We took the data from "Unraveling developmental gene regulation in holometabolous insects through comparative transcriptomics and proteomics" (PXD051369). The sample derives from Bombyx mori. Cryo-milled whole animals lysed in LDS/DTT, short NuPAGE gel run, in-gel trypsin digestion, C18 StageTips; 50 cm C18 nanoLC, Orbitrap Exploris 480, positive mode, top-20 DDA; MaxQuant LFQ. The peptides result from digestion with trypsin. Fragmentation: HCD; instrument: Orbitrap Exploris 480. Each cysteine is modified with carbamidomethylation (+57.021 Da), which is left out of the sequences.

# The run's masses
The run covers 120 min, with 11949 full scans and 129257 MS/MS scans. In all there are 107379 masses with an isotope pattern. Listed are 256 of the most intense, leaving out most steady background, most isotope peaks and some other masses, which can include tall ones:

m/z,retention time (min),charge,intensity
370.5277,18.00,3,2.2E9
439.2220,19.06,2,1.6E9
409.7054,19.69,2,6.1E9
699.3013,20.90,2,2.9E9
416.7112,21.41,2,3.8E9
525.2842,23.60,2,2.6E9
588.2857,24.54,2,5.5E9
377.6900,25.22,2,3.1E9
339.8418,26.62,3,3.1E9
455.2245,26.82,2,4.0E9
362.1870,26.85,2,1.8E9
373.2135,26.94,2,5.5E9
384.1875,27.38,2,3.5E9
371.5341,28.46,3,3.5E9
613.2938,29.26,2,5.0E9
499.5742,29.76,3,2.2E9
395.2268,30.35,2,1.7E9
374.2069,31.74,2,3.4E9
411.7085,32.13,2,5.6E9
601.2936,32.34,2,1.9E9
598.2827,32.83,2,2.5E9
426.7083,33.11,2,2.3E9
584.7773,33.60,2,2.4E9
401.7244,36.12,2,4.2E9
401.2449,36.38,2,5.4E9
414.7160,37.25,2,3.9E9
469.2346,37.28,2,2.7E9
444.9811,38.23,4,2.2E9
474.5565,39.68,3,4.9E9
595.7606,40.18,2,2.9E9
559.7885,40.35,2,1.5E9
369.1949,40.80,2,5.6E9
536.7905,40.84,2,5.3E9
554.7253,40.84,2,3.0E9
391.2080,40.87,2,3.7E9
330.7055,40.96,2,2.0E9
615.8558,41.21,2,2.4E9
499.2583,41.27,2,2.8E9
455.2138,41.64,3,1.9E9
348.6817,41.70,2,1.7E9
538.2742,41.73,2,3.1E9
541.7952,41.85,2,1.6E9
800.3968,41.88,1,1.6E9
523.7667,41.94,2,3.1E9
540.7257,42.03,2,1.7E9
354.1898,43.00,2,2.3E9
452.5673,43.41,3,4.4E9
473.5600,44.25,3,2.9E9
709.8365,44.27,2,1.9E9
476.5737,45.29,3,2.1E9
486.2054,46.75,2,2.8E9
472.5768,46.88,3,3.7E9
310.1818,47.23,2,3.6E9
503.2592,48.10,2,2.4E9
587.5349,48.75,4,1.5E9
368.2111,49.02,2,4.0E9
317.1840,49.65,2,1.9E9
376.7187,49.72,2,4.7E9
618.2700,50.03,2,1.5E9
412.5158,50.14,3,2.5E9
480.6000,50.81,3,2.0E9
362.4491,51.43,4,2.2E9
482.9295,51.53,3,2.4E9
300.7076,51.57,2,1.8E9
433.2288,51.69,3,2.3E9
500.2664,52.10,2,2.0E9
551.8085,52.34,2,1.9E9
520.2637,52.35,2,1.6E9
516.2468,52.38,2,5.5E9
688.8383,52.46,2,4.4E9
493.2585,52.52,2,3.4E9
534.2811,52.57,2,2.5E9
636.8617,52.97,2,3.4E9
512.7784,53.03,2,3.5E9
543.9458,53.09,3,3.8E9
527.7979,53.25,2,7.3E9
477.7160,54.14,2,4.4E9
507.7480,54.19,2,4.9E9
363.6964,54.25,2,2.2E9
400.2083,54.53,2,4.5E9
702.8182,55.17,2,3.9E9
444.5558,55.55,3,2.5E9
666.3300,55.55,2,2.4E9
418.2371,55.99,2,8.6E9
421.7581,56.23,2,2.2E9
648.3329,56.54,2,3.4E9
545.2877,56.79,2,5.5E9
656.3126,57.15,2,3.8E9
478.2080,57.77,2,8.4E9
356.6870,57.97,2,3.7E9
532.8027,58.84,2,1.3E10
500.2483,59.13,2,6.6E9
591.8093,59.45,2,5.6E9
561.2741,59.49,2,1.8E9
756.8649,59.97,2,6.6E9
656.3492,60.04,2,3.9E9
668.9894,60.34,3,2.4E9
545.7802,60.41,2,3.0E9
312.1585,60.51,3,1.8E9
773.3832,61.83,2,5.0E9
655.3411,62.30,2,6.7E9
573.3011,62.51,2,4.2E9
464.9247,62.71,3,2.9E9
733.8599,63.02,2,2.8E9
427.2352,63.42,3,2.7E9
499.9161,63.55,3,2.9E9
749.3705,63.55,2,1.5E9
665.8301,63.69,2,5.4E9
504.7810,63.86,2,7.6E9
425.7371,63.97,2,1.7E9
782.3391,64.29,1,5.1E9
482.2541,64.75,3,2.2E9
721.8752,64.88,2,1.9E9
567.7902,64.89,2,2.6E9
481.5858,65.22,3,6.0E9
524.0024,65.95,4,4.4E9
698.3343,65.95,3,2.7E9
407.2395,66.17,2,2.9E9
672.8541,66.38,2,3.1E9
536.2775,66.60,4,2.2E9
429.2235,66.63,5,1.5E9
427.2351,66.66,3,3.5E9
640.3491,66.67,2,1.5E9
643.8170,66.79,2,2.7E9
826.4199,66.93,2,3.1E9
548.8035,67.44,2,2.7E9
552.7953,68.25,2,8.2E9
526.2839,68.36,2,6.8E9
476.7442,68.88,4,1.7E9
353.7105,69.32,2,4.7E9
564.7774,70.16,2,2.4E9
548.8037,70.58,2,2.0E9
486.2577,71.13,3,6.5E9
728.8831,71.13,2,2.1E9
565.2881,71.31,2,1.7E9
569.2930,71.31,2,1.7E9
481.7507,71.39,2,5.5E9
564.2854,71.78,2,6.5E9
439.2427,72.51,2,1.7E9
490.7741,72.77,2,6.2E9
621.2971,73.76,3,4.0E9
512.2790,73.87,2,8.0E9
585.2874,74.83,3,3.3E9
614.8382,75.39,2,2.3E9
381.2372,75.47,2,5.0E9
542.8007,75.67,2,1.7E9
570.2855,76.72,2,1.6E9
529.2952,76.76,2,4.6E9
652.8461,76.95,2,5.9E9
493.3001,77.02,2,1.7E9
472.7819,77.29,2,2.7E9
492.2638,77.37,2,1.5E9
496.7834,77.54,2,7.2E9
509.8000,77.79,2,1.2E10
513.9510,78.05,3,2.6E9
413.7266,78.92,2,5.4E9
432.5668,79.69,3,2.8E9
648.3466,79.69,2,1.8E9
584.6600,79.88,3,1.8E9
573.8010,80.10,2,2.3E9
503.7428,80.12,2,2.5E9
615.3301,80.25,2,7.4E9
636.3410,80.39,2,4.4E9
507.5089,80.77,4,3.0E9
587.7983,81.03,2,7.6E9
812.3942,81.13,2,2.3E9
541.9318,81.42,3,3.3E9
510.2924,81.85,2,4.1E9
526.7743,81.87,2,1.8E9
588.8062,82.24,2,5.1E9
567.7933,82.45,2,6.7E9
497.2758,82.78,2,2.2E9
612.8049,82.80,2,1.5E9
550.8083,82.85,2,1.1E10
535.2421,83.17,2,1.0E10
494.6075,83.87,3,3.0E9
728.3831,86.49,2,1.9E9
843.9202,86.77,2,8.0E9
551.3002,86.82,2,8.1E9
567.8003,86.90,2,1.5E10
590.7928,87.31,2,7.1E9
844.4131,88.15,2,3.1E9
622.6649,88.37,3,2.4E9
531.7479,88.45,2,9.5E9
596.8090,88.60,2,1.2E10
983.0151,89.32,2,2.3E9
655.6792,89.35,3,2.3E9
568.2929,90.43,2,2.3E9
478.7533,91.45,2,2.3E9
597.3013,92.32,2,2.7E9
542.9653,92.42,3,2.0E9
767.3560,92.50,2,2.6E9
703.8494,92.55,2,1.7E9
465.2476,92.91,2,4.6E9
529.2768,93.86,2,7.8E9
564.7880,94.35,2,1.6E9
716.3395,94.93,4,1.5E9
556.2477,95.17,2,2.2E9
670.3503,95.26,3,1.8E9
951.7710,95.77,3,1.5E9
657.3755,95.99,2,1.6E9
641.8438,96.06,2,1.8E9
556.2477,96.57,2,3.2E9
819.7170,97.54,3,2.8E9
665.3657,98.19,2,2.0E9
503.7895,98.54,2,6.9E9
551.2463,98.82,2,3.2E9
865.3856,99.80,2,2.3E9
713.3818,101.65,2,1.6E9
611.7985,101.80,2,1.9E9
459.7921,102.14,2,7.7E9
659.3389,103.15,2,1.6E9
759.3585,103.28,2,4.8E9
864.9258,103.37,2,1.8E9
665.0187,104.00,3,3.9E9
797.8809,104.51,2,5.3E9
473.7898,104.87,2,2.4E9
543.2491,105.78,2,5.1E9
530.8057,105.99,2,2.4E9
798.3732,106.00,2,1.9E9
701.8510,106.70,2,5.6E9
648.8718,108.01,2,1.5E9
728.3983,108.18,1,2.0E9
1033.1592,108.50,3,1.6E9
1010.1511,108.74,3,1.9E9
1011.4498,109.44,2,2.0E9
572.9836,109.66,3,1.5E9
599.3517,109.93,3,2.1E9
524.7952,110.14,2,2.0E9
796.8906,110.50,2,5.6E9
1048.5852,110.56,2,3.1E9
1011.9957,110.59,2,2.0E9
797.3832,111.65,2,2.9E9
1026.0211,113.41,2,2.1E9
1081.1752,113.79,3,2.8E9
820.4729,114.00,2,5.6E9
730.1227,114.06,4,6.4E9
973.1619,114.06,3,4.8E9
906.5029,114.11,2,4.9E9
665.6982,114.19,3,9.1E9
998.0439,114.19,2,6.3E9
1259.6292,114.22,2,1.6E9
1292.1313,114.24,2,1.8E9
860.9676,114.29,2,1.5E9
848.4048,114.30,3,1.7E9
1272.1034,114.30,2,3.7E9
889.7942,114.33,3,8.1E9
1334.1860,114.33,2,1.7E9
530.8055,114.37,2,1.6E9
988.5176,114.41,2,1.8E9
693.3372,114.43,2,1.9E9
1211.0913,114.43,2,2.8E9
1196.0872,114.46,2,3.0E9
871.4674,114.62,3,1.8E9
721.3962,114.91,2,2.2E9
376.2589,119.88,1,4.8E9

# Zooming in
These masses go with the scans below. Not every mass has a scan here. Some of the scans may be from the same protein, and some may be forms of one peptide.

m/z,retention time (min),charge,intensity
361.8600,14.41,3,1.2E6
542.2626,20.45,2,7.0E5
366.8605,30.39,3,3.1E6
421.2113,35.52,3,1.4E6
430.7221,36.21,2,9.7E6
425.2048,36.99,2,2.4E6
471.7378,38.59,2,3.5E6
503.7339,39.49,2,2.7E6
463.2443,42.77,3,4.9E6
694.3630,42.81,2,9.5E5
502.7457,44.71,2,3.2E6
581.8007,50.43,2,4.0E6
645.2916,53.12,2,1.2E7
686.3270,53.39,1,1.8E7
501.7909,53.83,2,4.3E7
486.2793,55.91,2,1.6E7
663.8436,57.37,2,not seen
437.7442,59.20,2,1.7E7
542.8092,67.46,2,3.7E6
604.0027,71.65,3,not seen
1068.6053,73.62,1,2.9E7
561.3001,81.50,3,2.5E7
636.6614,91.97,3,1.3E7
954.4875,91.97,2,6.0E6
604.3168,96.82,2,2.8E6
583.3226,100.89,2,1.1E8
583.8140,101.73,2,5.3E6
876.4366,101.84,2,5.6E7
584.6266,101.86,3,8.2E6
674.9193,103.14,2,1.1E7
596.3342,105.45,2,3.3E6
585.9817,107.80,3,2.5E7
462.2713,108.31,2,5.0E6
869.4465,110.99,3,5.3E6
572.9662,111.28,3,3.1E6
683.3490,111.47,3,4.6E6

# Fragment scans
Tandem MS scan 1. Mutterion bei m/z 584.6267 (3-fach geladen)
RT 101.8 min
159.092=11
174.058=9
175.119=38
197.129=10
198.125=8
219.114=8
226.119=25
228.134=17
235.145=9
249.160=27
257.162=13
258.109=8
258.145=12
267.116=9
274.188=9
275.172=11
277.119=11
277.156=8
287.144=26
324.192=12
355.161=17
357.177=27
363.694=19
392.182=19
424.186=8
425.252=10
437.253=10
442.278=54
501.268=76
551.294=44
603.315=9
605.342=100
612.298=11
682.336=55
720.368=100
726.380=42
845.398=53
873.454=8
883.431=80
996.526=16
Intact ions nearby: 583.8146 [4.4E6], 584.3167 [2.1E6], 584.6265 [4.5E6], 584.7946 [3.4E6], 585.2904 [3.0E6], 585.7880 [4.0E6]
Interpretation: VQEVFFEFPQPEQK, 0.99
Peak assignments: 501.27 = y4 | 726.38 = y6 | 357.18 = b3 | 363.69 = y6²⁺ | 355.16 = QPE internal | 228.13 = b2 | 257.16 = y2-H2O | 258.15 = y2-NH3 | 275.17 = y2 | 612.30 = y5-NH3 | 603.32 = b5 | 873.45 = y7 | 424.19 = FFE internal

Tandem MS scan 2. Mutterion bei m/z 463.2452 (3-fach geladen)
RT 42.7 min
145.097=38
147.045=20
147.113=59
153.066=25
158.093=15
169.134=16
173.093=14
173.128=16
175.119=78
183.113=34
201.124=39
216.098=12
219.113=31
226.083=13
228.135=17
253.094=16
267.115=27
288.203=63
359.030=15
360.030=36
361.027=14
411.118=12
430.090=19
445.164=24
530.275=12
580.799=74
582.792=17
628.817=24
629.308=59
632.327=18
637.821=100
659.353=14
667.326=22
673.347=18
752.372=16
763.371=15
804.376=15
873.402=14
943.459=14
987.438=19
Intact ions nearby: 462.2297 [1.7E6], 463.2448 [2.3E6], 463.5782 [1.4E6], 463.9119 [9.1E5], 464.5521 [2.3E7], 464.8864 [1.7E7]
Interpretation: LNTVREEEELR, 0.99
Peak assignments: 637.82 = y10²⁺ | 175.12 = y1 | 580.80 = y9²⁺ | 288.20 = y2 | 629.31 = y10-NH3²⁺ | 201.12 = TV internal | 183.11 = TV-H2O internal | 628.82 = y10-H2O²⁺ | 228.14 = b2 | 173.13 = TV-CO internal | 804.38 = y6 | 158.09 = y1-NH3 | 216.10 = NT internal | 530.28 = y8²⁺

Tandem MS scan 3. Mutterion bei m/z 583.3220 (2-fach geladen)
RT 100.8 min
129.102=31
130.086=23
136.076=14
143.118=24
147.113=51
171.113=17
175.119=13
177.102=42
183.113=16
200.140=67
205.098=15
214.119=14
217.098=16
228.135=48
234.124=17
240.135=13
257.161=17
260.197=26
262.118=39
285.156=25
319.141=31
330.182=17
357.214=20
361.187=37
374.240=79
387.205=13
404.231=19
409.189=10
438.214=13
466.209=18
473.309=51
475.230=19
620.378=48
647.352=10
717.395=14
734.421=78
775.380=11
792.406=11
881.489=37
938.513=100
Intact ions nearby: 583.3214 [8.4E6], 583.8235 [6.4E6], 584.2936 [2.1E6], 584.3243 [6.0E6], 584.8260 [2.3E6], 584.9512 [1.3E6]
Interpretation: GGLGFNFVNIK, 0.99
Peak assignments: 938.51 = y8 | 374.24 = y3 | 734.42 = y6 | 200.14 = a3 | 473.31 = y4 | 147.11 = y1 | 620.38 = y5 | 228.14 = b3 | 177.10 = GF-CO internal | 262.12 = FN internal | 361.19 = NFV internal | 881.49 = y7 | 129.10 = y1-H2O | 319.14 = GFN internal | 260.20 = y2 | 285.16 = b4 | 143.12 = GL-CO internal | 130.09 = y1-NH3 | 357.21 = y3-NH3 | 475.23 = NFVN internal | 466.21 = GFNF internal | 257.16 = a4 | 171.11 = GL internal | 234.12 = FN-CO internal | 205.10 = GF internal | 717.40 = y6-NH3 | 214.12 = VN internal | 775.38 = b8-NH3 | 792.41 = b8 | 409.19 = FNF internal

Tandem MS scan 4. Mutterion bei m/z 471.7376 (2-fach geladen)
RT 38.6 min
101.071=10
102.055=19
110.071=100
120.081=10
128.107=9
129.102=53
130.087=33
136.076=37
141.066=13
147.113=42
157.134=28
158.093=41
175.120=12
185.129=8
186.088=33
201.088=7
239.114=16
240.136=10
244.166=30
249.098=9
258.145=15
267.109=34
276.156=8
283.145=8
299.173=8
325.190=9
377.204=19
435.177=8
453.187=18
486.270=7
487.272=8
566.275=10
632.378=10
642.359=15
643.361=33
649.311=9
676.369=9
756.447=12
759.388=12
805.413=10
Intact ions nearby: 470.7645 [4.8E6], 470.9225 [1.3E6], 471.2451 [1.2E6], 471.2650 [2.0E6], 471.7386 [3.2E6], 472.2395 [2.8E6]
Interpretation: HEWITEK, 0.99
Peak assignments: 110.07 = immonium H | 129.10 = y1-H2O | 147.11 = y1 | 267.11 = b2 | 130.09 = y1-NH3 | 102.06 = immonium E | 377.20 = y3 | 453.19 = b3 | 239.11 = a2 | 258.15 = y2-H2O | 805.41 = y6 | 566.28 = b4 | 649.31 = b5-H2O | 676.37 = y5 | 249.10 = b2-H2O | 435.18 = b3-H2O | 276.16 = y2

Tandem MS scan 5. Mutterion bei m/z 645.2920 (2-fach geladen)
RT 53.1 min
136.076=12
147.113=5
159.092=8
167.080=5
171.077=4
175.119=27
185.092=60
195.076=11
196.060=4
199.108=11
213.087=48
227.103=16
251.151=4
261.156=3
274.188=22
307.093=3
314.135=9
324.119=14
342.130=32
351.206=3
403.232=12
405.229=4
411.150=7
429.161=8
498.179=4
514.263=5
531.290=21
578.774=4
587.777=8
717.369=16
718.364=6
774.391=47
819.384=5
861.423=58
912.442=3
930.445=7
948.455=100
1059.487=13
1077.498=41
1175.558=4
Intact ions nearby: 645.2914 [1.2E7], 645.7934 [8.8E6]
Interpretation: DPESSGWQEVR, 0.99
Peak assignments: 948.46 = y8 | 185.09 = a2 | 861.42 = y7 | 213.09 = b2 | 774.39 = y6 | 1077.50 = y9 | 342.13 = b3 | 175.12 = y1 | 274.19 = y2 | 531.29 = y4 | 227.10 = PE internal | 717.37 = y5 | 324.12 = b3-H2O | 1059.49 = y9-H2O | 403.23 = y3 | 195.08 = b2-H2O | 199.11 = PE-CO internal | 314.14 = a3 | 587.78 = y10²⁺ | 429.16 = b4 | 159.09 = immonium W | 930.45 = y8-H2O | 411.15 = b4-H2O | 514.26 = y4-NH3 | 498.18 = b5-H2O | 578.77 = y10-H2O²⁺

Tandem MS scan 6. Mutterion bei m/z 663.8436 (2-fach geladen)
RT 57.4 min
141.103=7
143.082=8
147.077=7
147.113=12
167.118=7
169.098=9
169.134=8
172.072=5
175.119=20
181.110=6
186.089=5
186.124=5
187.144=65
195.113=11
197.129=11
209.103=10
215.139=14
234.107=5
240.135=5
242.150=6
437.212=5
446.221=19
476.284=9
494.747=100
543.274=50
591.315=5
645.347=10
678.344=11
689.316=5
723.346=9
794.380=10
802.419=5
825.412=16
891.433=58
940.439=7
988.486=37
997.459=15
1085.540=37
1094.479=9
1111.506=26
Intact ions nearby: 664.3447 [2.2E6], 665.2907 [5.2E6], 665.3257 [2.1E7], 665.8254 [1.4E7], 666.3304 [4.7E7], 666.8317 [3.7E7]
Interpretation: AAVPPPATSSSWR, 0.99
Peak assignments: 494.75 = y9²⁺ | 891.43 = y8 | 543.27 = y10²⁺ | 988.49 = y9 | 1085.54 = y10 | 175.12 = y1 | 446.22 = y8²⁺ | 197.13 = VP internal | 195.11 = PP internal | 794.38 = y7 | 169.10 = PA internal | 723.35 = y6 | 169.13 = VP-CO internal | 143.08 = b2 | 167.12 = PP-CO internal | 141.10 = PA-CO internal | 242.15 = b3 | 437.21 = y8-H2O²⁺
Probable second peptide in the scan: TLNGDFSDTTVR/2 at m/z 663.33, with 215.14 = b2 | 476.28 = y4 | 678.34 = y6 | 825.41 = y7 | 940.44 = y8 | 997.46 = y9 | 1111.51 = y10

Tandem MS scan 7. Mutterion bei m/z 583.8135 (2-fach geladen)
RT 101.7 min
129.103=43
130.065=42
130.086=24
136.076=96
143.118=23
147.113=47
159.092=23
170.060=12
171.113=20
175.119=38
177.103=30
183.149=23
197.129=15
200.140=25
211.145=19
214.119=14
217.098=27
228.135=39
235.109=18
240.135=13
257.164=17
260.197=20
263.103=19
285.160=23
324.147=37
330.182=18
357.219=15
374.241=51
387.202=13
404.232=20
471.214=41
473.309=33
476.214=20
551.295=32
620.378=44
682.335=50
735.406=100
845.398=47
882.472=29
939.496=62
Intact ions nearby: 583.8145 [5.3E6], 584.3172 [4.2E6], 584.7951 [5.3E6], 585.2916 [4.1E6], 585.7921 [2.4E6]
Compared with scan 3, the neutral mass is about 0.98 Da heavier. The peaks in common include scan 3's b3, b4, y1, y2, y3, y4 and y5. Shifted by that mass: scan 3's y6 to 735.41, y7 to 882.47, y8 to 939.50.
Interpretation: GGLGFN[+0.9840]FVNIK, 0.99
Peak assignments: 735.41 = y6 | 939.50 = y8 | 374.24 = y3 | 147.11 = y1 | 620.38 = y5 | 129.10 = y1-H2O | 228.14 = b3 | 473.31 = y4 | 882.47 = y7 | 200.14 = a3 | 130.09 = y1-NH3 | 285.16 = b4 | 260.20 = y2 | 476.21 = N[+0.9840]FVN internal

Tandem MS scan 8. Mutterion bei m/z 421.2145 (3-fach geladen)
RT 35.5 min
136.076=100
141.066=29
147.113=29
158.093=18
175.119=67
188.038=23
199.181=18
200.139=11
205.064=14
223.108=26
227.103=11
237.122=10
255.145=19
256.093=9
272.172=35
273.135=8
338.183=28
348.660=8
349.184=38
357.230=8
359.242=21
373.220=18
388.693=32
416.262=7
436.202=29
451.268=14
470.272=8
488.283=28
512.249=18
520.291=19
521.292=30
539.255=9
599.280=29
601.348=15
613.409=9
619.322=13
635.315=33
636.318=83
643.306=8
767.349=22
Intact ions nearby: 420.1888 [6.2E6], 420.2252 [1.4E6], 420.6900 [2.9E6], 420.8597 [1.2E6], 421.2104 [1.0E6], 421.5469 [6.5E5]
Interpretation: KQQEEMEALR, 0.70
Peak assignments: 175.12 = y1 | 488.28 = y4 | 359.24 = y3 | 158.09 = y1-NH3 | 619.32 = y5 | 470.27 = y4-H2O | 643.31 = b5

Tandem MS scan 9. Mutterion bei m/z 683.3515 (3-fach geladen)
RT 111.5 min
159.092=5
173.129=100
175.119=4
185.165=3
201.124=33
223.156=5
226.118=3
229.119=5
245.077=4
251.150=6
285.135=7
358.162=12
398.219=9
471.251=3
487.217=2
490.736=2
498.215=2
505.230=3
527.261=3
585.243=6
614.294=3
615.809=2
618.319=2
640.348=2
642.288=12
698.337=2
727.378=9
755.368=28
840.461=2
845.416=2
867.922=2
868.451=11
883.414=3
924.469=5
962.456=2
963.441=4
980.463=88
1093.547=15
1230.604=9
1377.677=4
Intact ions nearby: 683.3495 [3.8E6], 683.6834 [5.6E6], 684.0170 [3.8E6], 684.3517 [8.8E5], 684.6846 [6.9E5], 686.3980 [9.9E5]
Interpretation: TVIDELFHIPQGLSYCR, 0.90
Peak assignments: 173.13 = a2 | 980.46 = y8 | 201.12 = b2 | 1093.55 = y9 | 358.16 = IDE internal | 398.22 = LFH internal | 1230.60 = y10 | 285.14 = FH internal | 251.15 = HI internal | 585.24 = y4 | 229.12 = ID internal | 223.16 = HI-CO internal | 924.47 = y15²⁺ | 245.08 = DE internal | 175.12 = y1 | 963.44 = y8-NH3 | 1377.68 = y11 | 883.41 = y7 | 527.26 = ELFH internal | 226.12 = PQ internal | 505.23 = DELF internal | 698.34 = y5 | 498.22 = y3 | 615.81 = y10²⁺ | 490.74 = y8²⁺ | 867.92 = y14²⁺ | 962.46 = y8-H2O

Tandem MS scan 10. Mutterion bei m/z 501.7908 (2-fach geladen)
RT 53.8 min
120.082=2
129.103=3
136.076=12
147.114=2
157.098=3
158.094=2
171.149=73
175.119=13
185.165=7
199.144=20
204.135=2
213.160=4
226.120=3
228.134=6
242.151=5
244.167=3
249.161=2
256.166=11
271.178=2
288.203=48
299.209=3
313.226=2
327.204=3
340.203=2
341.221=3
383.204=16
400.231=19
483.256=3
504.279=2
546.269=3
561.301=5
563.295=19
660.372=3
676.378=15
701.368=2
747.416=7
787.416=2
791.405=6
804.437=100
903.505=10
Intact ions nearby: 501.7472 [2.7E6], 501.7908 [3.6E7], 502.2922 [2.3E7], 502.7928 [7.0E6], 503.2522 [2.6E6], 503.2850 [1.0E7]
Interpretation: VVGALYPQR, 0.99
Peak assignments: 804.44 = y7 | 171.15 = a2 | 199.14 = b2 | 400.23 = y3 | 563.30 = y4 | 383.20 = y3-NH3 | 676.38 = y5 | 175.12 = y1 | 136.08 = immonium Y | 256.17 = b3 | 903.51 = y8 | 747.42 = y6 | 228.13 = VGA internal | 242.15 = GAL internal | 341.22 = VGAL internal | 546.27 = y4-NH3 | 129.10 = VG-CO internal | 226.12 = PQ internal | 327.20 = b4 | 299.21 = a4 | 157.10 = VG internal | 787.42 = y7-NH3 | 158.09 = y1-NH3

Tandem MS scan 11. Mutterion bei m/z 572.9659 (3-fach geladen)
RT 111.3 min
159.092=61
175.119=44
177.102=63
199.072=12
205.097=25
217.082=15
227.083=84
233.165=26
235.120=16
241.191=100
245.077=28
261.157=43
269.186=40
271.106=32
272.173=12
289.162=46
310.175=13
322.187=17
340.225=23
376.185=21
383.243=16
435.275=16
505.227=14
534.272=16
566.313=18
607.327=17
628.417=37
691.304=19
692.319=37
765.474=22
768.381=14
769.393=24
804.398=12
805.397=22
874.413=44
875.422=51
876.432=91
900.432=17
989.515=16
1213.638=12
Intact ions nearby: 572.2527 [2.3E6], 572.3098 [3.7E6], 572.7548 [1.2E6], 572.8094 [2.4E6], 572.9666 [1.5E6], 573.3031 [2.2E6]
Interpretation: GFLWDEGFHGLLIGR, 0.90
Peak assignments: 177.10 = a2 | 159.09 = immonium W | 175.12 = y1 | 628.42 = y6 | 205.10 = b2 | 765.47 = y7 | 607.33 = y11²⁺ | 383.24 = y7²⁺ | 1213.64 = y11

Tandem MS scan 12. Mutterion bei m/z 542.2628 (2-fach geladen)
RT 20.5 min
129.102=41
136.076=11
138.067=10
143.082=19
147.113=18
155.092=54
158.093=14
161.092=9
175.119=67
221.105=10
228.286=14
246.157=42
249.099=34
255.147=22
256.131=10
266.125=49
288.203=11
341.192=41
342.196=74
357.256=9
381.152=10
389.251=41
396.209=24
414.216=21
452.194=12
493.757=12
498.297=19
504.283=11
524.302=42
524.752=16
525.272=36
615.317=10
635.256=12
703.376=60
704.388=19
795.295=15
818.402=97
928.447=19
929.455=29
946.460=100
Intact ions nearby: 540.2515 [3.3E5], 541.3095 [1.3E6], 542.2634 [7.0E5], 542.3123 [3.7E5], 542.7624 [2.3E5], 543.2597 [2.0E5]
Interpretation: HQDAQDTIR, 0.99
Peak assignments: 946.46 = y8 | 818.40 = y7 | 175.12 = y1 | 703.38 = y6 | 266.13 = b2 | 389.25 = y3 | 249.10 = b2-NH3 | 928.45 = y8-H2O | 158.09 = y1-NH3 | 452.19 = b4 | 288.20 = y2 | 504.28 = y4 | 381.15 = b3 | 615.32 = y5-NH3

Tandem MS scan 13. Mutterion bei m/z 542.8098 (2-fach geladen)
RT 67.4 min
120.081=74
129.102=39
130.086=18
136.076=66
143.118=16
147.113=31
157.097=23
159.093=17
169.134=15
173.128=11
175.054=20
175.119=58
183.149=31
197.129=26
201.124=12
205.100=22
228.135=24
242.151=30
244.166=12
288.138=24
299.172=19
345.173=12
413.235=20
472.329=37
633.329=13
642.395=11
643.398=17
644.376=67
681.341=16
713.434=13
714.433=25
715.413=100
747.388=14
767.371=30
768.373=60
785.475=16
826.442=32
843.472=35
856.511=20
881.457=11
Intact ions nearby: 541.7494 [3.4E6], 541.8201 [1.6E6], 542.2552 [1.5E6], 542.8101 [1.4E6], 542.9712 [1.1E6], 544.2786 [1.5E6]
Interpretation: AGLQAGDALIR, 0.99
Peak assignments: 715.41 = y7 | 644.38 = y6 | 175.12 = y1 | 472.33 = y4 | 843.47 = y8 | 826.44 = y8-NH3 | 242.15 = b3 | 413.24 = y8-H2O²⁺ | 299.17 = GLQ internal

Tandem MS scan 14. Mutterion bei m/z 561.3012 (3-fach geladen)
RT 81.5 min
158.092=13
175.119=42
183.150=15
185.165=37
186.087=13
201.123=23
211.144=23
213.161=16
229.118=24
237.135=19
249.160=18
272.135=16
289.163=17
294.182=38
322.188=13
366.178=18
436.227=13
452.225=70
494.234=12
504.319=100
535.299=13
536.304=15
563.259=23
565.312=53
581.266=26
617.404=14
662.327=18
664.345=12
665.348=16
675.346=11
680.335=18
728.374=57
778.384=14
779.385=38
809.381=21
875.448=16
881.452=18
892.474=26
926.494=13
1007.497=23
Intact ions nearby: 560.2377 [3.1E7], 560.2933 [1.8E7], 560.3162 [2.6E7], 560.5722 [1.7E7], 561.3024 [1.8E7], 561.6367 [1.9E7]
Interpretation: VHEQSVEANAIPLFK, 0.99
Peak assignments: 504.32 = y4 | 294.18 = y2 | 581.27 = b5 | 563.26 = b5-H2O | 809.38 = b7 | 237.14 = b2 | 366.18 = b3 | 680.34 = b6 | 662.33 = b6-H2O | 617.40 = y5 | 494.23 = b4

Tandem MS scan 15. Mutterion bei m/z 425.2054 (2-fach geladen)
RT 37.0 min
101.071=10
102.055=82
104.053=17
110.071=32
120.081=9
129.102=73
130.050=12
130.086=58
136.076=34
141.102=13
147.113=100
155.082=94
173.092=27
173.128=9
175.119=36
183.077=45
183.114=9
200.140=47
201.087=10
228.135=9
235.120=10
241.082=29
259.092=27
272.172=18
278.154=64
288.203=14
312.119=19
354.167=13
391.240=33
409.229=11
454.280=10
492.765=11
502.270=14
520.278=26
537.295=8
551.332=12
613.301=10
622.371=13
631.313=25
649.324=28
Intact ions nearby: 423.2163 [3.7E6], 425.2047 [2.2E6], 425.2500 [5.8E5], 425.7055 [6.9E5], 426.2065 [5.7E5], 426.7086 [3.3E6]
Interpretation: EAEELMK, 0.99
Peak assignments: 147.11 = y1 | 102.06 = a1 | 129.10 = y1-H2O | 278.15 = y2 | 130.09 = y1-NH3 | 183.08 = b2-H2O | 391.24 = y3 | 241.08 = EE-H2O internal | 649.32 = y5 | 173.09 = a2 | 259.09 = EE internal | 520.28 = y4 | 631.31 = y5-H2O | 312.12 = b3-H2O | 104.05 = immonium M | 502.27 = y4-H2O | 201.09 = b2

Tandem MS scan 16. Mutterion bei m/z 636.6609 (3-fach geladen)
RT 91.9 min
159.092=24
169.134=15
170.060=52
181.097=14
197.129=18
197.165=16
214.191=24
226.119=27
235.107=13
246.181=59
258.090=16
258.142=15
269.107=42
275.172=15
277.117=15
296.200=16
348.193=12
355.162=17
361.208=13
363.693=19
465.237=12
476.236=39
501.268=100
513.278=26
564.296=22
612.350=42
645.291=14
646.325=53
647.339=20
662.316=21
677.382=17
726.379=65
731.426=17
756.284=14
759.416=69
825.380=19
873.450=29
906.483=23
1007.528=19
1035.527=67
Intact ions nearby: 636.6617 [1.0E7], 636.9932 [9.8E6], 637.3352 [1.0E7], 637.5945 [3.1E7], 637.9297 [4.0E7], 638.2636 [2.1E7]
Compared with scan 1, the neutral mass is about 156.10 Da heavier. The peaks in common include scan 1's y2, y4, y6, y6²⁺ and y7. Shifted by that mass: that scan's b3 to 513.28 (b4 here), b5 to 759.42 (b6 here).
Interpretation: RVQEVFFEFPQPEQK, 0.99
Peak assignments: 501.27 = y4 | 759.42 = b6 | 1035.53 = b8 | 726.38 = y6 | 612.35 = b5 | 873.45 = y7 | 226.12 = PQ internal | 513.28 = b4 | 906.48 = b7 | 1007.53 = a8 | 363.69 = y6²⁺ | 355.16 = QPE internal | 731.43 = a6 | 275.17 = y2 | 277.12 = FE internal | 258.14 = y2-NH3

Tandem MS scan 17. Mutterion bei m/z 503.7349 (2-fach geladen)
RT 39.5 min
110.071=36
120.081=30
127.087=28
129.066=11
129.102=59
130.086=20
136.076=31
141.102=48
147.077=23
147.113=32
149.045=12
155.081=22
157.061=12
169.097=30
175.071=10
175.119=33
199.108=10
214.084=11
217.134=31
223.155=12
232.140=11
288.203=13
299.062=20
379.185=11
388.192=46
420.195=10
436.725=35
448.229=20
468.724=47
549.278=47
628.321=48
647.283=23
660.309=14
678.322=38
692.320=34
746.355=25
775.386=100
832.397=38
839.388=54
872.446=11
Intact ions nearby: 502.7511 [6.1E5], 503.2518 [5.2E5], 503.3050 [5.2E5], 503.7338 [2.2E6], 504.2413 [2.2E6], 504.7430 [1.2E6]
Interpretation: SSGPETSWR, 0.99
Peak assignments: 549.28 = y4 | 388.19 = y6²⁺ | 678.32 = y5 | 832.40 = y7 | 175.12 = y1 | 147.08 = a2 | 448.23 = y3 | 660.31 = y5-H2O | 157.06 = b2-H2O | 379.19 = y6-H2O²⁺ | 214.08 = b3-H2O | 175.07 = b2

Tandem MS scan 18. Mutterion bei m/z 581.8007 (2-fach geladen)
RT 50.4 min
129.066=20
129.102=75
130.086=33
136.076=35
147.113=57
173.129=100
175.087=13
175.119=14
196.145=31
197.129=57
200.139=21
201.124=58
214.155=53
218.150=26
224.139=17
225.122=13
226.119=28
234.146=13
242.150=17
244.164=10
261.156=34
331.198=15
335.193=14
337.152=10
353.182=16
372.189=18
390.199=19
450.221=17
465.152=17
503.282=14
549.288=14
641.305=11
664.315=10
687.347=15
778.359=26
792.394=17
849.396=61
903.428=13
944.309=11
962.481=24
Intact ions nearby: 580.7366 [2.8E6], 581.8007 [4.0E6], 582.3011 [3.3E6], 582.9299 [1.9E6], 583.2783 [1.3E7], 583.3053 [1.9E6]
Interpretation: SLIANDVDTSK, 0.99
Peak assignments: 173.13 = a2 | 129.10 = y1-H2O | 849.40 = y8 | 201.12 = b2 | 147.11 = y1 | 130.09 = y1-NH3 | 778.36 = y7 | 962.48 = y9 | 450.22 = y4 | 549.29 = y5 | 335.19 = y3 | 234.15 = y2 | 664.32 = y6

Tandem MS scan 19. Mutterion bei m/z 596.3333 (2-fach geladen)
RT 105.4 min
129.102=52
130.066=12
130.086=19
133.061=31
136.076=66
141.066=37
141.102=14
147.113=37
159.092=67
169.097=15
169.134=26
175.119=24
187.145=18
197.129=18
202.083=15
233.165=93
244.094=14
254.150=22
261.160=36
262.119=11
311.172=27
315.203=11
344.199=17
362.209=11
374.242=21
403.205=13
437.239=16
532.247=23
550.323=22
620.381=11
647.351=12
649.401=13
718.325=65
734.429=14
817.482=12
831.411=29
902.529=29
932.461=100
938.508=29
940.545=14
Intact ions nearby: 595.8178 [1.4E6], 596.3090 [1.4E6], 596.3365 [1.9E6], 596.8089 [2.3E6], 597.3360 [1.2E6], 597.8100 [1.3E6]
Relative to scan 3, this peptide measures about 26.02 Da heavier. Recurring here: scan 3's y1, y3, y5, y6 and y8. Shifted by that mass: scan 3's b3 to 254.15, b4 to 311.17.
Interpretation: [+26.0157]-GGLGFNFVNIK, 0.90
Peak assignments: 932.46 = b9 | 129.10 = y1-H2O | 141.07 = b2 | 147.11 = y1 | 938.51 = y8 | 311.17 = b4 | 254.15 = b3 | 374.24 = y3 | 130.09 = y1-NH3 | 734.43 = y6 | 620.38 = y5

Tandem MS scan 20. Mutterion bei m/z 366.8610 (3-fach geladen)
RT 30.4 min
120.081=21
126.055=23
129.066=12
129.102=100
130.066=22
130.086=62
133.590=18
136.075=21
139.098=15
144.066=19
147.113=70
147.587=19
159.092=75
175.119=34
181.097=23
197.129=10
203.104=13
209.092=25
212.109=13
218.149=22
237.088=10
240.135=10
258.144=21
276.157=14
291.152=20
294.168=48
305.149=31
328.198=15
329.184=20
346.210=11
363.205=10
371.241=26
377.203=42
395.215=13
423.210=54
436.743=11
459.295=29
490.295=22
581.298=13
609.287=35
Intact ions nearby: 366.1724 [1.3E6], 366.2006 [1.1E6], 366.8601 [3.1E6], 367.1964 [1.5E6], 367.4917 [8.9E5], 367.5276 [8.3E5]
Relative to scan 4, the neutral mass is about 156.10 Da heavier. Recurring here: that scan's y1, y2 and y3. Shifted by that mass: that scan's b2 to 423.21 (b3 here), b3 to 609.29 (b4 here).
Interpretation: RHEWITEK, 0.99
Peak assignments: 129.10 = y1-H2O | 159.09 = immonium W | 147.11 = y1 | 130.09 = y1-NH3 | 423.21 = b3 | 294.17 = b2 | 377.20 = y3 | 609.29 = b4 | 305.15 = b4²⁺ | 130.07 = y2-NH3²⁺ | 258.14 = y2-H2O | 147.59 = b2²⁺ | 276.16 = y2 | 395.22 = a3 | 581.30 = a4 | 212.11 = b3²⁺ | 203.10 = b3-H2O²⁺

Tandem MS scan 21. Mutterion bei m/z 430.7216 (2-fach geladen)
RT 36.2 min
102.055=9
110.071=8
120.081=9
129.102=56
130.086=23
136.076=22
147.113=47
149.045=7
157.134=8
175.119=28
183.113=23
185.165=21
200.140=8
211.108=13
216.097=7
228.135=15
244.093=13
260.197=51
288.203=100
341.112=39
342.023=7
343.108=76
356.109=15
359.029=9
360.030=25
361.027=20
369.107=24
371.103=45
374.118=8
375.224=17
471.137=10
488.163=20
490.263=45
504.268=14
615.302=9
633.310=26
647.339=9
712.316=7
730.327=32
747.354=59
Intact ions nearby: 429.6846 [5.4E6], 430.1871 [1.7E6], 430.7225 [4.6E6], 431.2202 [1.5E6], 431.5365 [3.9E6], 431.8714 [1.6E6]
Interpretation: LNEEDLK, 0.99
Peak assignments: 747.35 = y6 | 129.10 = y1-H2O | 260.20 = y2 | 147.11 = y1 | 730.33 = y6-NH3 | 633.31 = y5 | 130.09 = y1-NH3 | 488.16 = NEED internal | 375.22 = y3 | 356.11 = EED-H2O internal | 228.14 = b2 | 504.27 = y4 | 211.11 = b2-NH3 | 102.06 = immonium E | 615.30 = y5-H2O | 200.14 = a2 | 374.12 = EED internal

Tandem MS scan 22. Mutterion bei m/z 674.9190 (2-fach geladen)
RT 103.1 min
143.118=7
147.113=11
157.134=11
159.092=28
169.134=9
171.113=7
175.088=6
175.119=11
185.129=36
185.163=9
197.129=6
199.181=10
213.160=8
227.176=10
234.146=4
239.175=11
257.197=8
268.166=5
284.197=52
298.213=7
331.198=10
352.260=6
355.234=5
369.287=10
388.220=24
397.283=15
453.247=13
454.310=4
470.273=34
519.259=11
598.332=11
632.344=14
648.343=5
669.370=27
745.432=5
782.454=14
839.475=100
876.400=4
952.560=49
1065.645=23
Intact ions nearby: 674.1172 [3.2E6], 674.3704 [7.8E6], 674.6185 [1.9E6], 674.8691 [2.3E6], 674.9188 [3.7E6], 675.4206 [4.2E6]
Interpretation: LAVLLGLAQPPTR, 0.99
Peak assignments: 839.48 = y8 | 284.20 = b3 | 952.56 = y9 | 185.13 = b2 | 470.27 = y4 | 669.37 = y6 | 1065.65 = y10 | 397.28 = b4 | 782.45 = y7 | 453.25 = y4-NH3 | 598.33 = y5 | 175.12 = y1 | 157.13 = a2 | 369.29 = a4 | 199.18 = LL-CO internal | 227.18 = LL internal | 185.16 = VL-CO internal | 213.16 = VL internal | 171.11 = AV internal | 143.12 = AV-CO internal | 355.23 = LGLA internal

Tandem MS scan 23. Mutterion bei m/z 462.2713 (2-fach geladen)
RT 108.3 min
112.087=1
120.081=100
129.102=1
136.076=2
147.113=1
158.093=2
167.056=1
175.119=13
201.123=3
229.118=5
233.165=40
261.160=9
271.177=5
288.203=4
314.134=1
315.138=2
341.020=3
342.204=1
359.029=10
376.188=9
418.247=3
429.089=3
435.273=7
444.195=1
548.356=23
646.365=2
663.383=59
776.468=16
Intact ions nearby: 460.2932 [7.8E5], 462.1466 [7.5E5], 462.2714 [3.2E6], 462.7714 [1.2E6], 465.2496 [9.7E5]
Interpretation: FLDLFIR, 0.95
Peak assignments: 120.08 = immonium F | 663.38 = y5 | 233.17 = a2 | 548.36 = y4 | 776.47 = y6 | 175.12 = y1 | 261.16 = b2 | 376.19 = b3 | 435.27 = y3 | 271.18 = y2-NH3 | 229.12 = LD internal | 288.20 = y2 | 418.25 = y3-NH3 | 201.12 = LD-CO internal | 158.09 = y1-NH3 | 342.20 = LDL internal | 112.09 = immonium R-NH3

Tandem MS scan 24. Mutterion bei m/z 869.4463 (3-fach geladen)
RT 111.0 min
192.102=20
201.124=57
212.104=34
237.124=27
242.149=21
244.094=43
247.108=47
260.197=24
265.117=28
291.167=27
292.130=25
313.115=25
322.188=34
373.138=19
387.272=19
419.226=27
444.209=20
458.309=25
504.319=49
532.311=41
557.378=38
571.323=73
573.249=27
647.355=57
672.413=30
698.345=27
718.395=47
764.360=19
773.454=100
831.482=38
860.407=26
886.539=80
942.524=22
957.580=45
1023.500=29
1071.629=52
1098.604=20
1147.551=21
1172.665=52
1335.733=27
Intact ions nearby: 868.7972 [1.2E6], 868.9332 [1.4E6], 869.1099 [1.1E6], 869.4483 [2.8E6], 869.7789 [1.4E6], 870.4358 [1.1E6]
Interpretation: SLQDEPNSSLAQYTNALTDVALVR via the M+1 peak, 0.98
Peak assignments: 773.45 = y7 | 886.54 = y8 | 201.12 = b2 | 1071.63 = y10 | 1172.67 = y11 | 957.58 = y9 | 557.38 = y5 | 672.41 = y6 | 573.25 = b5 | 1335.73 = y12 | 458.31 = y4 | 444.21 = b4 | 387.27 = y3 | 373.14 = QDE internal

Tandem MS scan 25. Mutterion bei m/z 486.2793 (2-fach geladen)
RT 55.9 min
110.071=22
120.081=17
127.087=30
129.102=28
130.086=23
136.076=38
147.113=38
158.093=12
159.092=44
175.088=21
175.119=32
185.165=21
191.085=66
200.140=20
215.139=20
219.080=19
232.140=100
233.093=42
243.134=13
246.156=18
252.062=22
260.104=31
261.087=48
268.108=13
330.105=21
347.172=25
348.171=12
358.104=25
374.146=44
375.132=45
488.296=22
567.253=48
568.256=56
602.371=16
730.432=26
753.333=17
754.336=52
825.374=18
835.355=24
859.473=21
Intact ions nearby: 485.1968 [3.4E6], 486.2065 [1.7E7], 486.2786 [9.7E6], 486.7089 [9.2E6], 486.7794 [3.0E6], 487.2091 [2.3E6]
Interpretation: IEQLIEAR, 0.90
Peak assignments: 175.12 = y1 | 215.14 = a2 | 246.16 = y2 | 243.13 = b2 | 158.09 = y1-NH3

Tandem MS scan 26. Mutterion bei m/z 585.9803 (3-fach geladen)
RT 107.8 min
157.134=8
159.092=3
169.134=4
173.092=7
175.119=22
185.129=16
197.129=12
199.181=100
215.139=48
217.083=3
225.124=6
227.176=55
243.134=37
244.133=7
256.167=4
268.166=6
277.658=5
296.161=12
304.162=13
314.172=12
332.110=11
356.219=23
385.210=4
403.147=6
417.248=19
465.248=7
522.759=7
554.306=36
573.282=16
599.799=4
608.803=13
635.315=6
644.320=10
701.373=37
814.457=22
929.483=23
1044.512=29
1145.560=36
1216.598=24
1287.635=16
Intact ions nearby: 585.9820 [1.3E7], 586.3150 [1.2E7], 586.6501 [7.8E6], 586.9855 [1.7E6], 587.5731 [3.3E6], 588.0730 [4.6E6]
Interpretation: LLELAATDDLFHLER, 0.99
Peak assignments: 199.18 = a2 | 227.18 = b2 | 215.14 = LE-CO internal | 701.37 = y5 | 243.13 = LE internal | 554.31 = y4 | 1145.56 = y9 | 1044.51 = y8 | 1216.60 = y10 | 356.22 = b3 | 929.48 = y7 | 814.46 = y6 | 175.12 = y1 | 417.25 = y3 | 1287.64 = y11 | 185.13 = LA internal | 573.28 = y9²⁺ | 304.16 = y2 | 608.80 = y10²⁺ | 314.17 = ELA internal | 296.16 = ELA-H2O internal | 332.11 = TDD internal | 644.32 = y11²⁺ | 157.13 = LA-CO internal | 465.25 = y7²⁺ | 522.76 = y8²⁺ | 173.09 = AT internal | 403.15 = ATDD internal | 635.32 = y11-H2O²⁺ | 225.12 = LE-H2O internal | 277.66 = y4²⁺ | 385.21 = ELAA internal | 599.80 = y10-H2O²⁺ | 256.17 = LAA internal | 217.08 = TD internal

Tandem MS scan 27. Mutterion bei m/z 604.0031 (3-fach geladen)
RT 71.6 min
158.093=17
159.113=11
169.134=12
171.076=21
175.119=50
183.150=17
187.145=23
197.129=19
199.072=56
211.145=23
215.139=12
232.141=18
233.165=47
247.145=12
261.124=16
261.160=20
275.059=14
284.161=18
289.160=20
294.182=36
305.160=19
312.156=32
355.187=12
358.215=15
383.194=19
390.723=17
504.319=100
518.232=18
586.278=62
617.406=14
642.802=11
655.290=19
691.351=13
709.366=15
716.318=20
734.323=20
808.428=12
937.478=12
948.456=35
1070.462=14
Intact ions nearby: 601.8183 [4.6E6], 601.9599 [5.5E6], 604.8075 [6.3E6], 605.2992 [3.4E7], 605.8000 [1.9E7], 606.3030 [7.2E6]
Relative to scan 14, this peptide measures about 128.11 Da heavier. Shared peaks include scan 14's y2, y4 and y5. Shifted by that mass: scan 14's b5 to 709.37 (b6 here), b6 to 808.43 (b7 here), b7 to 937.48 (b8 here).
Interpretation: KVHEQSVEANAIPLFK, 0.90
Peak assignments: 504.32 = y4 | 294.18 = y2 | 211.15 = b2-NH3 | 709.37 = b6 | 358.22 = PLF internal | 617.41 = y5 | 691.35 = b6-H2O | 808.43 = b7 | 355.19 = b6²⁺ | 937.48 = b8

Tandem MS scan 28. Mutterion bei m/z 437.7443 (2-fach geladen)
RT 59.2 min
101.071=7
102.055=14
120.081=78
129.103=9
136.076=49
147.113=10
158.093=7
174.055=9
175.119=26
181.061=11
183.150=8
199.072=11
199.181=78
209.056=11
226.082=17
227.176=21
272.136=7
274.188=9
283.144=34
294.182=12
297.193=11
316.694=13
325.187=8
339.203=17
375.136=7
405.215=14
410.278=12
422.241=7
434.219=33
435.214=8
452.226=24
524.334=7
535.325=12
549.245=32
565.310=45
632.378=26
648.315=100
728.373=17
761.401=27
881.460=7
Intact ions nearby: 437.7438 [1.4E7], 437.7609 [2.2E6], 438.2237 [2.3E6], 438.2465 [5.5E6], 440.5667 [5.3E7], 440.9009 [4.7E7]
Interpretation: LLVDCVR, 0.99
Peak assignments: 648.32 = y5 | 199.18 = a2 | 434.22 = y3 | 549.25 = y4 | 761.40 = y6 | 175.12 = y1 | 227.18 = b2 | 274.19 = y2 | 375.14 = VDC internal | 158.09 = y1-NH3

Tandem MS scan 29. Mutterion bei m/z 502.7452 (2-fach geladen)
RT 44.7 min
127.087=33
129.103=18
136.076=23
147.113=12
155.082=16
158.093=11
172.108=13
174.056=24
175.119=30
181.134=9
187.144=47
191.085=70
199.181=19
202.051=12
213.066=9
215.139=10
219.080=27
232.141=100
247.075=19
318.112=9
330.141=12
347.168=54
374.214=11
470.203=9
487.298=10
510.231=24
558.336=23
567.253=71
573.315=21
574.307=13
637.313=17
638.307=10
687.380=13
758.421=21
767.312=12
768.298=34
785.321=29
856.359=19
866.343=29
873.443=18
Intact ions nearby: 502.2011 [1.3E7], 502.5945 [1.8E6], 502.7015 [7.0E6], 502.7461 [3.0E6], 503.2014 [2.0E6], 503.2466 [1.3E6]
Interpretation: MDAEAIAQR, 0.99
Peak assignments: 175.12 = y1 | 219.08 = a2 | 558.34 = y5 | 758.42 = y7 | 247.08 = b2 | 873.44 = y8 | 687.38 = y6 | 374.21 = y3 | 158.09 = y1-NH3 | 487.30 = y4 | 318.11 = b3

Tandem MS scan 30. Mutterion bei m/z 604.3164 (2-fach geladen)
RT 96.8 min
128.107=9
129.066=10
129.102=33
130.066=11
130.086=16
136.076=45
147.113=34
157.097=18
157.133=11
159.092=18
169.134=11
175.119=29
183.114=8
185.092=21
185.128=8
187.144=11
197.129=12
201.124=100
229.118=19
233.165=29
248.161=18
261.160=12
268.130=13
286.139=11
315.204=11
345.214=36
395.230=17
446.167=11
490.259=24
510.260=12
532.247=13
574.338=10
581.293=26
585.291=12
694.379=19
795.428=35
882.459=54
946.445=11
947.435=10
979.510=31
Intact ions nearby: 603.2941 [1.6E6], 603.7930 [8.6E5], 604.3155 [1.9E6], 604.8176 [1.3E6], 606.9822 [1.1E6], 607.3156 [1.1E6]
Interpretation: DLPSTLADFTK, 0.99
Peak assignments: 201.12 = a2 | 882.46 = y8 | 795.43 = y7 | 147.11 = y1 | 129.10 = y1-H2O | 979.51 = y9 | 581.29 = y5 | 490.26 = y9²⁺ | 185.09 = PS internal | 229.12 = b2 | 694.38 = y6 | 157.10 = PS-CO internal | 248.16 = y2 | 395.23 = y3 | 130.09 = y1-NH3 | 268.13 = PST-H2O internal | 510.26 = y4 | 585.29 = PSTLAD internal | 157.13 = LA-CO internal | 286.14 = PST internal | 185.13 = LA internal

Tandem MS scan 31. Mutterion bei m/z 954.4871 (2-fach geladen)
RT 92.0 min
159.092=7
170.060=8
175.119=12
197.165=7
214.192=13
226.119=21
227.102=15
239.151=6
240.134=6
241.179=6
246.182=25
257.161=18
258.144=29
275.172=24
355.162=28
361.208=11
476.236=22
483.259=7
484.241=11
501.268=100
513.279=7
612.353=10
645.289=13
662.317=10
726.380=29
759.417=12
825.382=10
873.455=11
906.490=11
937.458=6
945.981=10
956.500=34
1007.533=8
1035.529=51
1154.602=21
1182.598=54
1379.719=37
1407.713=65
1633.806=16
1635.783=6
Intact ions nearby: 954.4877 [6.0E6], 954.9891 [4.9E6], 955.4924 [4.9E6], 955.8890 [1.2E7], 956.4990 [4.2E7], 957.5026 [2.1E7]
The same neutral mass as scan 16, at another charge and at about the same time. Shared peaks include that scan's b5, b6, b7, b8, y2, y4, y6 and y7.
Interpretation: RVQEVFFEFPQPEQK, 0.99
Peak assignments: 501.27 = y4 | 1407.71 = b11 | 1182.60 = b9 | 1035.53 = b8 | 1379.72 = a11 | 726.38 = y6 | 258.14 = y2-NH3 | 355.16 = QPE internal | 275.17 = y2 | 1154.60 = a9 | 226.12 = PQ internal | 257.16 = y2-H2O | 1633.81 = b13 | 227.10 = PE internal | 759.42 = b6 | 484.24 = y4-NH3 | 906.49 = b7 | 873.46 = y7 | 945.98 = p-NH3²⁺ | 612.35 = b5 | 1007.53 = a8 | 483.26 = y4-H2O | 513.28 = b4 | 1635.78 = y13-NH3 | 239.15 = b2-NH3

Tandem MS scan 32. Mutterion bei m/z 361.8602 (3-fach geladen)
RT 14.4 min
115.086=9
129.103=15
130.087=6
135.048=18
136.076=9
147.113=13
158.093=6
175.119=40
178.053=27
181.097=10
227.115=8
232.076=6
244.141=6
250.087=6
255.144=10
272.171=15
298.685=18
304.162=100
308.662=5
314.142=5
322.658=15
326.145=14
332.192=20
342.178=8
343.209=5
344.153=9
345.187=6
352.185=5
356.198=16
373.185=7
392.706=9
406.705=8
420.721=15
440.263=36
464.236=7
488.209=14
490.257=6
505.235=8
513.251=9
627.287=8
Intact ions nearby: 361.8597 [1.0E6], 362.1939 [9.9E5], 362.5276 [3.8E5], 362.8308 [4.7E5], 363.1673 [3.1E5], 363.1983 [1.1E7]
Interpretation: SREDRPAPR, 0.99
Peak assignments: 175.12 = y1 | 440.26 = y4 | 298.69 = y5²⁺ | 356.20 = y6²⁺ | 272.17 = y2 | 322.66 = b5²⁺ | 420.72 = y7²⁺ | 488.21 = b4 | 255.14 = y2-NH3 | 627.29 = b5-NH3 | 227.12 = b2-NH3 | 406.71 = b7²⁺ | 373.19 = b3 | 244.14 = b2 | 490.26 = y8-NH3²⁺ | 345.19 = a3 | 158.09 = y1-NH3 | 343.21 = y3

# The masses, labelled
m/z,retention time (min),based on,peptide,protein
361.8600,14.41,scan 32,SREDRPAPR,Eukaryotic translation initiation factor 3 subunit A (A0A8R2APM8)
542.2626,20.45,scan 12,HQDAQDTIR,PDZ and LIM domain protein Zasp (A0A8R2R3L2)
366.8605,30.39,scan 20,RHEWITEK,Eukaryotic translation initiation factor 3 subunit A (A0A8R2APM8)
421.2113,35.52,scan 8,KQQEEMEALR (uncertain),"Eukaryotic translation initiation factor 3 subunit A (A0A8R2APM8), if the peptide is right"
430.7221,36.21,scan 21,LNEEDLK,Eukaryotic translation initiation factor 3 subunit A (A0A8R2APM8)
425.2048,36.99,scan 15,EAEELMK,Eukaryotic translation initiation factor 3 subunit A (A0A8R2APM8)
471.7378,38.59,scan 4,HEWITEK,Eukaryotic translation initiation factor 3 subunit A (A0A8R2APM8)
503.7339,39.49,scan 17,SSGPETSWR,Eukaryotic translation initiation factor 3 subunit A (A0A8R2APM8)
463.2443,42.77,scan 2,LNTVREEEELR,Eukaryotic translation initiation factor 3 subunit A (A0A8R2APM8)
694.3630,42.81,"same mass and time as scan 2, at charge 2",LNTVREEEELR,Eukaryotic translation initiation factor 3 subunit A (A0A8R2APM8)
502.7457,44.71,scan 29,MDAEAIAQR,Eukaryotic translation initiation factor 3 subunit A (A0A8R2APM8)
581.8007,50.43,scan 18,SLIANDVDTSK,"Dol-P-Glc:Glc(2)Man(9)GlcNAc(2)-PP-Dol alpha-1,2-glucosyltransferase (A0A8R1WH21)"
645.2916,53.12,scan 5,DPESSGWQEVR,Eukaryotic translation initiation factor 3 subunit A (A0A8R2APM8)
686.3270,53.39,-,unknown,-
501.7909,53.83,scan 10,VVGALYPQR,Eukaryotic translation initiation factor 3 subunit A (A0A8R2APM8)
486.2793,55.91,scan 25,IEQLIEAR,Eukaryotic translation initiation factor 3 subunit A (A0A8R2APM8)
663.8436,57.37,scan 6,AAVPPPATSSSWR,Eukaryotic translation initiation factor 3 subunit A (A0A8R2APM8)
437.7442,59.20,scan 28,LLVDCVR,Eukaryotic translation initiation factor 3 subunit A (A0A8R2APM8)
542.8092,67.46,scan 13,AGLQAGDALIR,PDZ and LIM domain protein Zasp (A0A8R2R3L2)
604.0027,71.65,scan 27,KVHEQSVEANAIPLFK,Uncharacterized protein (A0A8R1WF36)
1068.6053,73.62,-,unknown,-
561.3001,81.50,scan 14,VHEQSVEANAIPLFK,Uncharacterized protein (A0A8R1WF36)
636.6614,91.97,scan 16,RVQEVFFEFPQPEQK,Uncharacterized protein (A0A8R1WF36)
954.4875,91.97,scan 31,RVQEVFFEFPQPEQK,Uncharacterized protein (A0A8R1WF36)
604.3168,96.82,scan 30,DLPSTLADFTK,3-hydroxyacyl-CoA dehydrogenase type-2 (A0A8R1WHA1)
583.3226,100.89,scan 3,GGLGFNFVNIK,Uncharacterized protein (A0A8R1WF36)
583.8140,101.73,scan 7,GGLGFN[+0.9840]FVNIK,Uncharacterized protein (A0A8R1WF36)
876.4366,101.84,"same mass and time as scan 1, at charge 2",VQEVFFEFPQPEQK,Uncharacterized protein (A0A8R1WF36)
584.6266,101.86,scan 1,VQEVFFEFPQPEQK,Uncharacterized protein (A0A8R1WF36)
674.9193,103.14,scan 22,LAVLLGLAQPPTR,Eukaryotic translation initiation factor 3 subunit A (A0A8R2APM8)
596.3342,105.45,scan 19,[+26.0157]-GGLGFNFVNIK,Uncharacterized protein (A0A8R1WF36)
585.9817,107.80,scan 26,LLELAATDDLFHLER,Eukaryotic translation initiation factor 3 subunit A (A0A8R2APM8)
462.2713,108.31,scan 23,FLDLFIR,"Dol-P-Glc:Glc(2)Man(9)GlcNAc(2)-PP-Dol alpha-1,2-glucosyltransferase (A0A8R1WH21)"
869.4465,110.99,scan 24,SLQDEPNSSLAQYTNALTDVALVR via the M+1 peak,Eukaryotic translation initiation factor 3 subunit A (A0A8R2APM8)
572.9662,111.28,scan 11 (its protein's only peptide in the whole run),GFLWDEGFHGLLIGR,Mannosyl-oligosaccharide glucosidase (A0A8R1WLX4) (rests on one peptide)
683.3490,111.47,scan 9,TVIDELFHIPQGLSYCR,"Dol-P-Glc:Glc(2)Man(9)GlcNAc(2)-PP-Dol alpha-1,2-glucosyltransferase (A0A8R1WH21)"

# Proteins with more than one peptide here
- Scans 1, 3, 7, 14, 16, 19, 27 and 31: 5 peptides of Uncharacterized protein (A0A8R1WF36). These scans cover residues 36-66 and 87-97 of its 114 residues.
- Scans 2, 4, 5, 6, 10, 15, 17, 20, 21, 22, 24, 25, 26, 28, 29 and 32: 16 peptides of Eukaryotic translation initiation factor 3 subunit A (A0A8R2APM8). These scans cover residues 357-369, 415-438, 455-476, 537-545, 589-599, 660-666, 668-683, 737-744, 807-814, 886-898, 1009-1017, 1040-1048 and 1169-1179 of its 1180 residues. Scan 8 may belong here too.
- Scans 9, 18 and 23: 3 peptides of Dol-P-Glc:Glc(2)Man(9)GlcNAc(2)-PP-Dol alpha-1,2-glucosyltransferase (101745380, A0A8R1WH21). These scans cover residues 35-51, 188-194 and 213-223 of its 478 residues.
- Scans 12 and 13: 2 peptides of PDZ and LIM domain protein Zasp (A0A8R2R3L2). These scans cover residues 51-61 and 72-80 of its 2155 residues.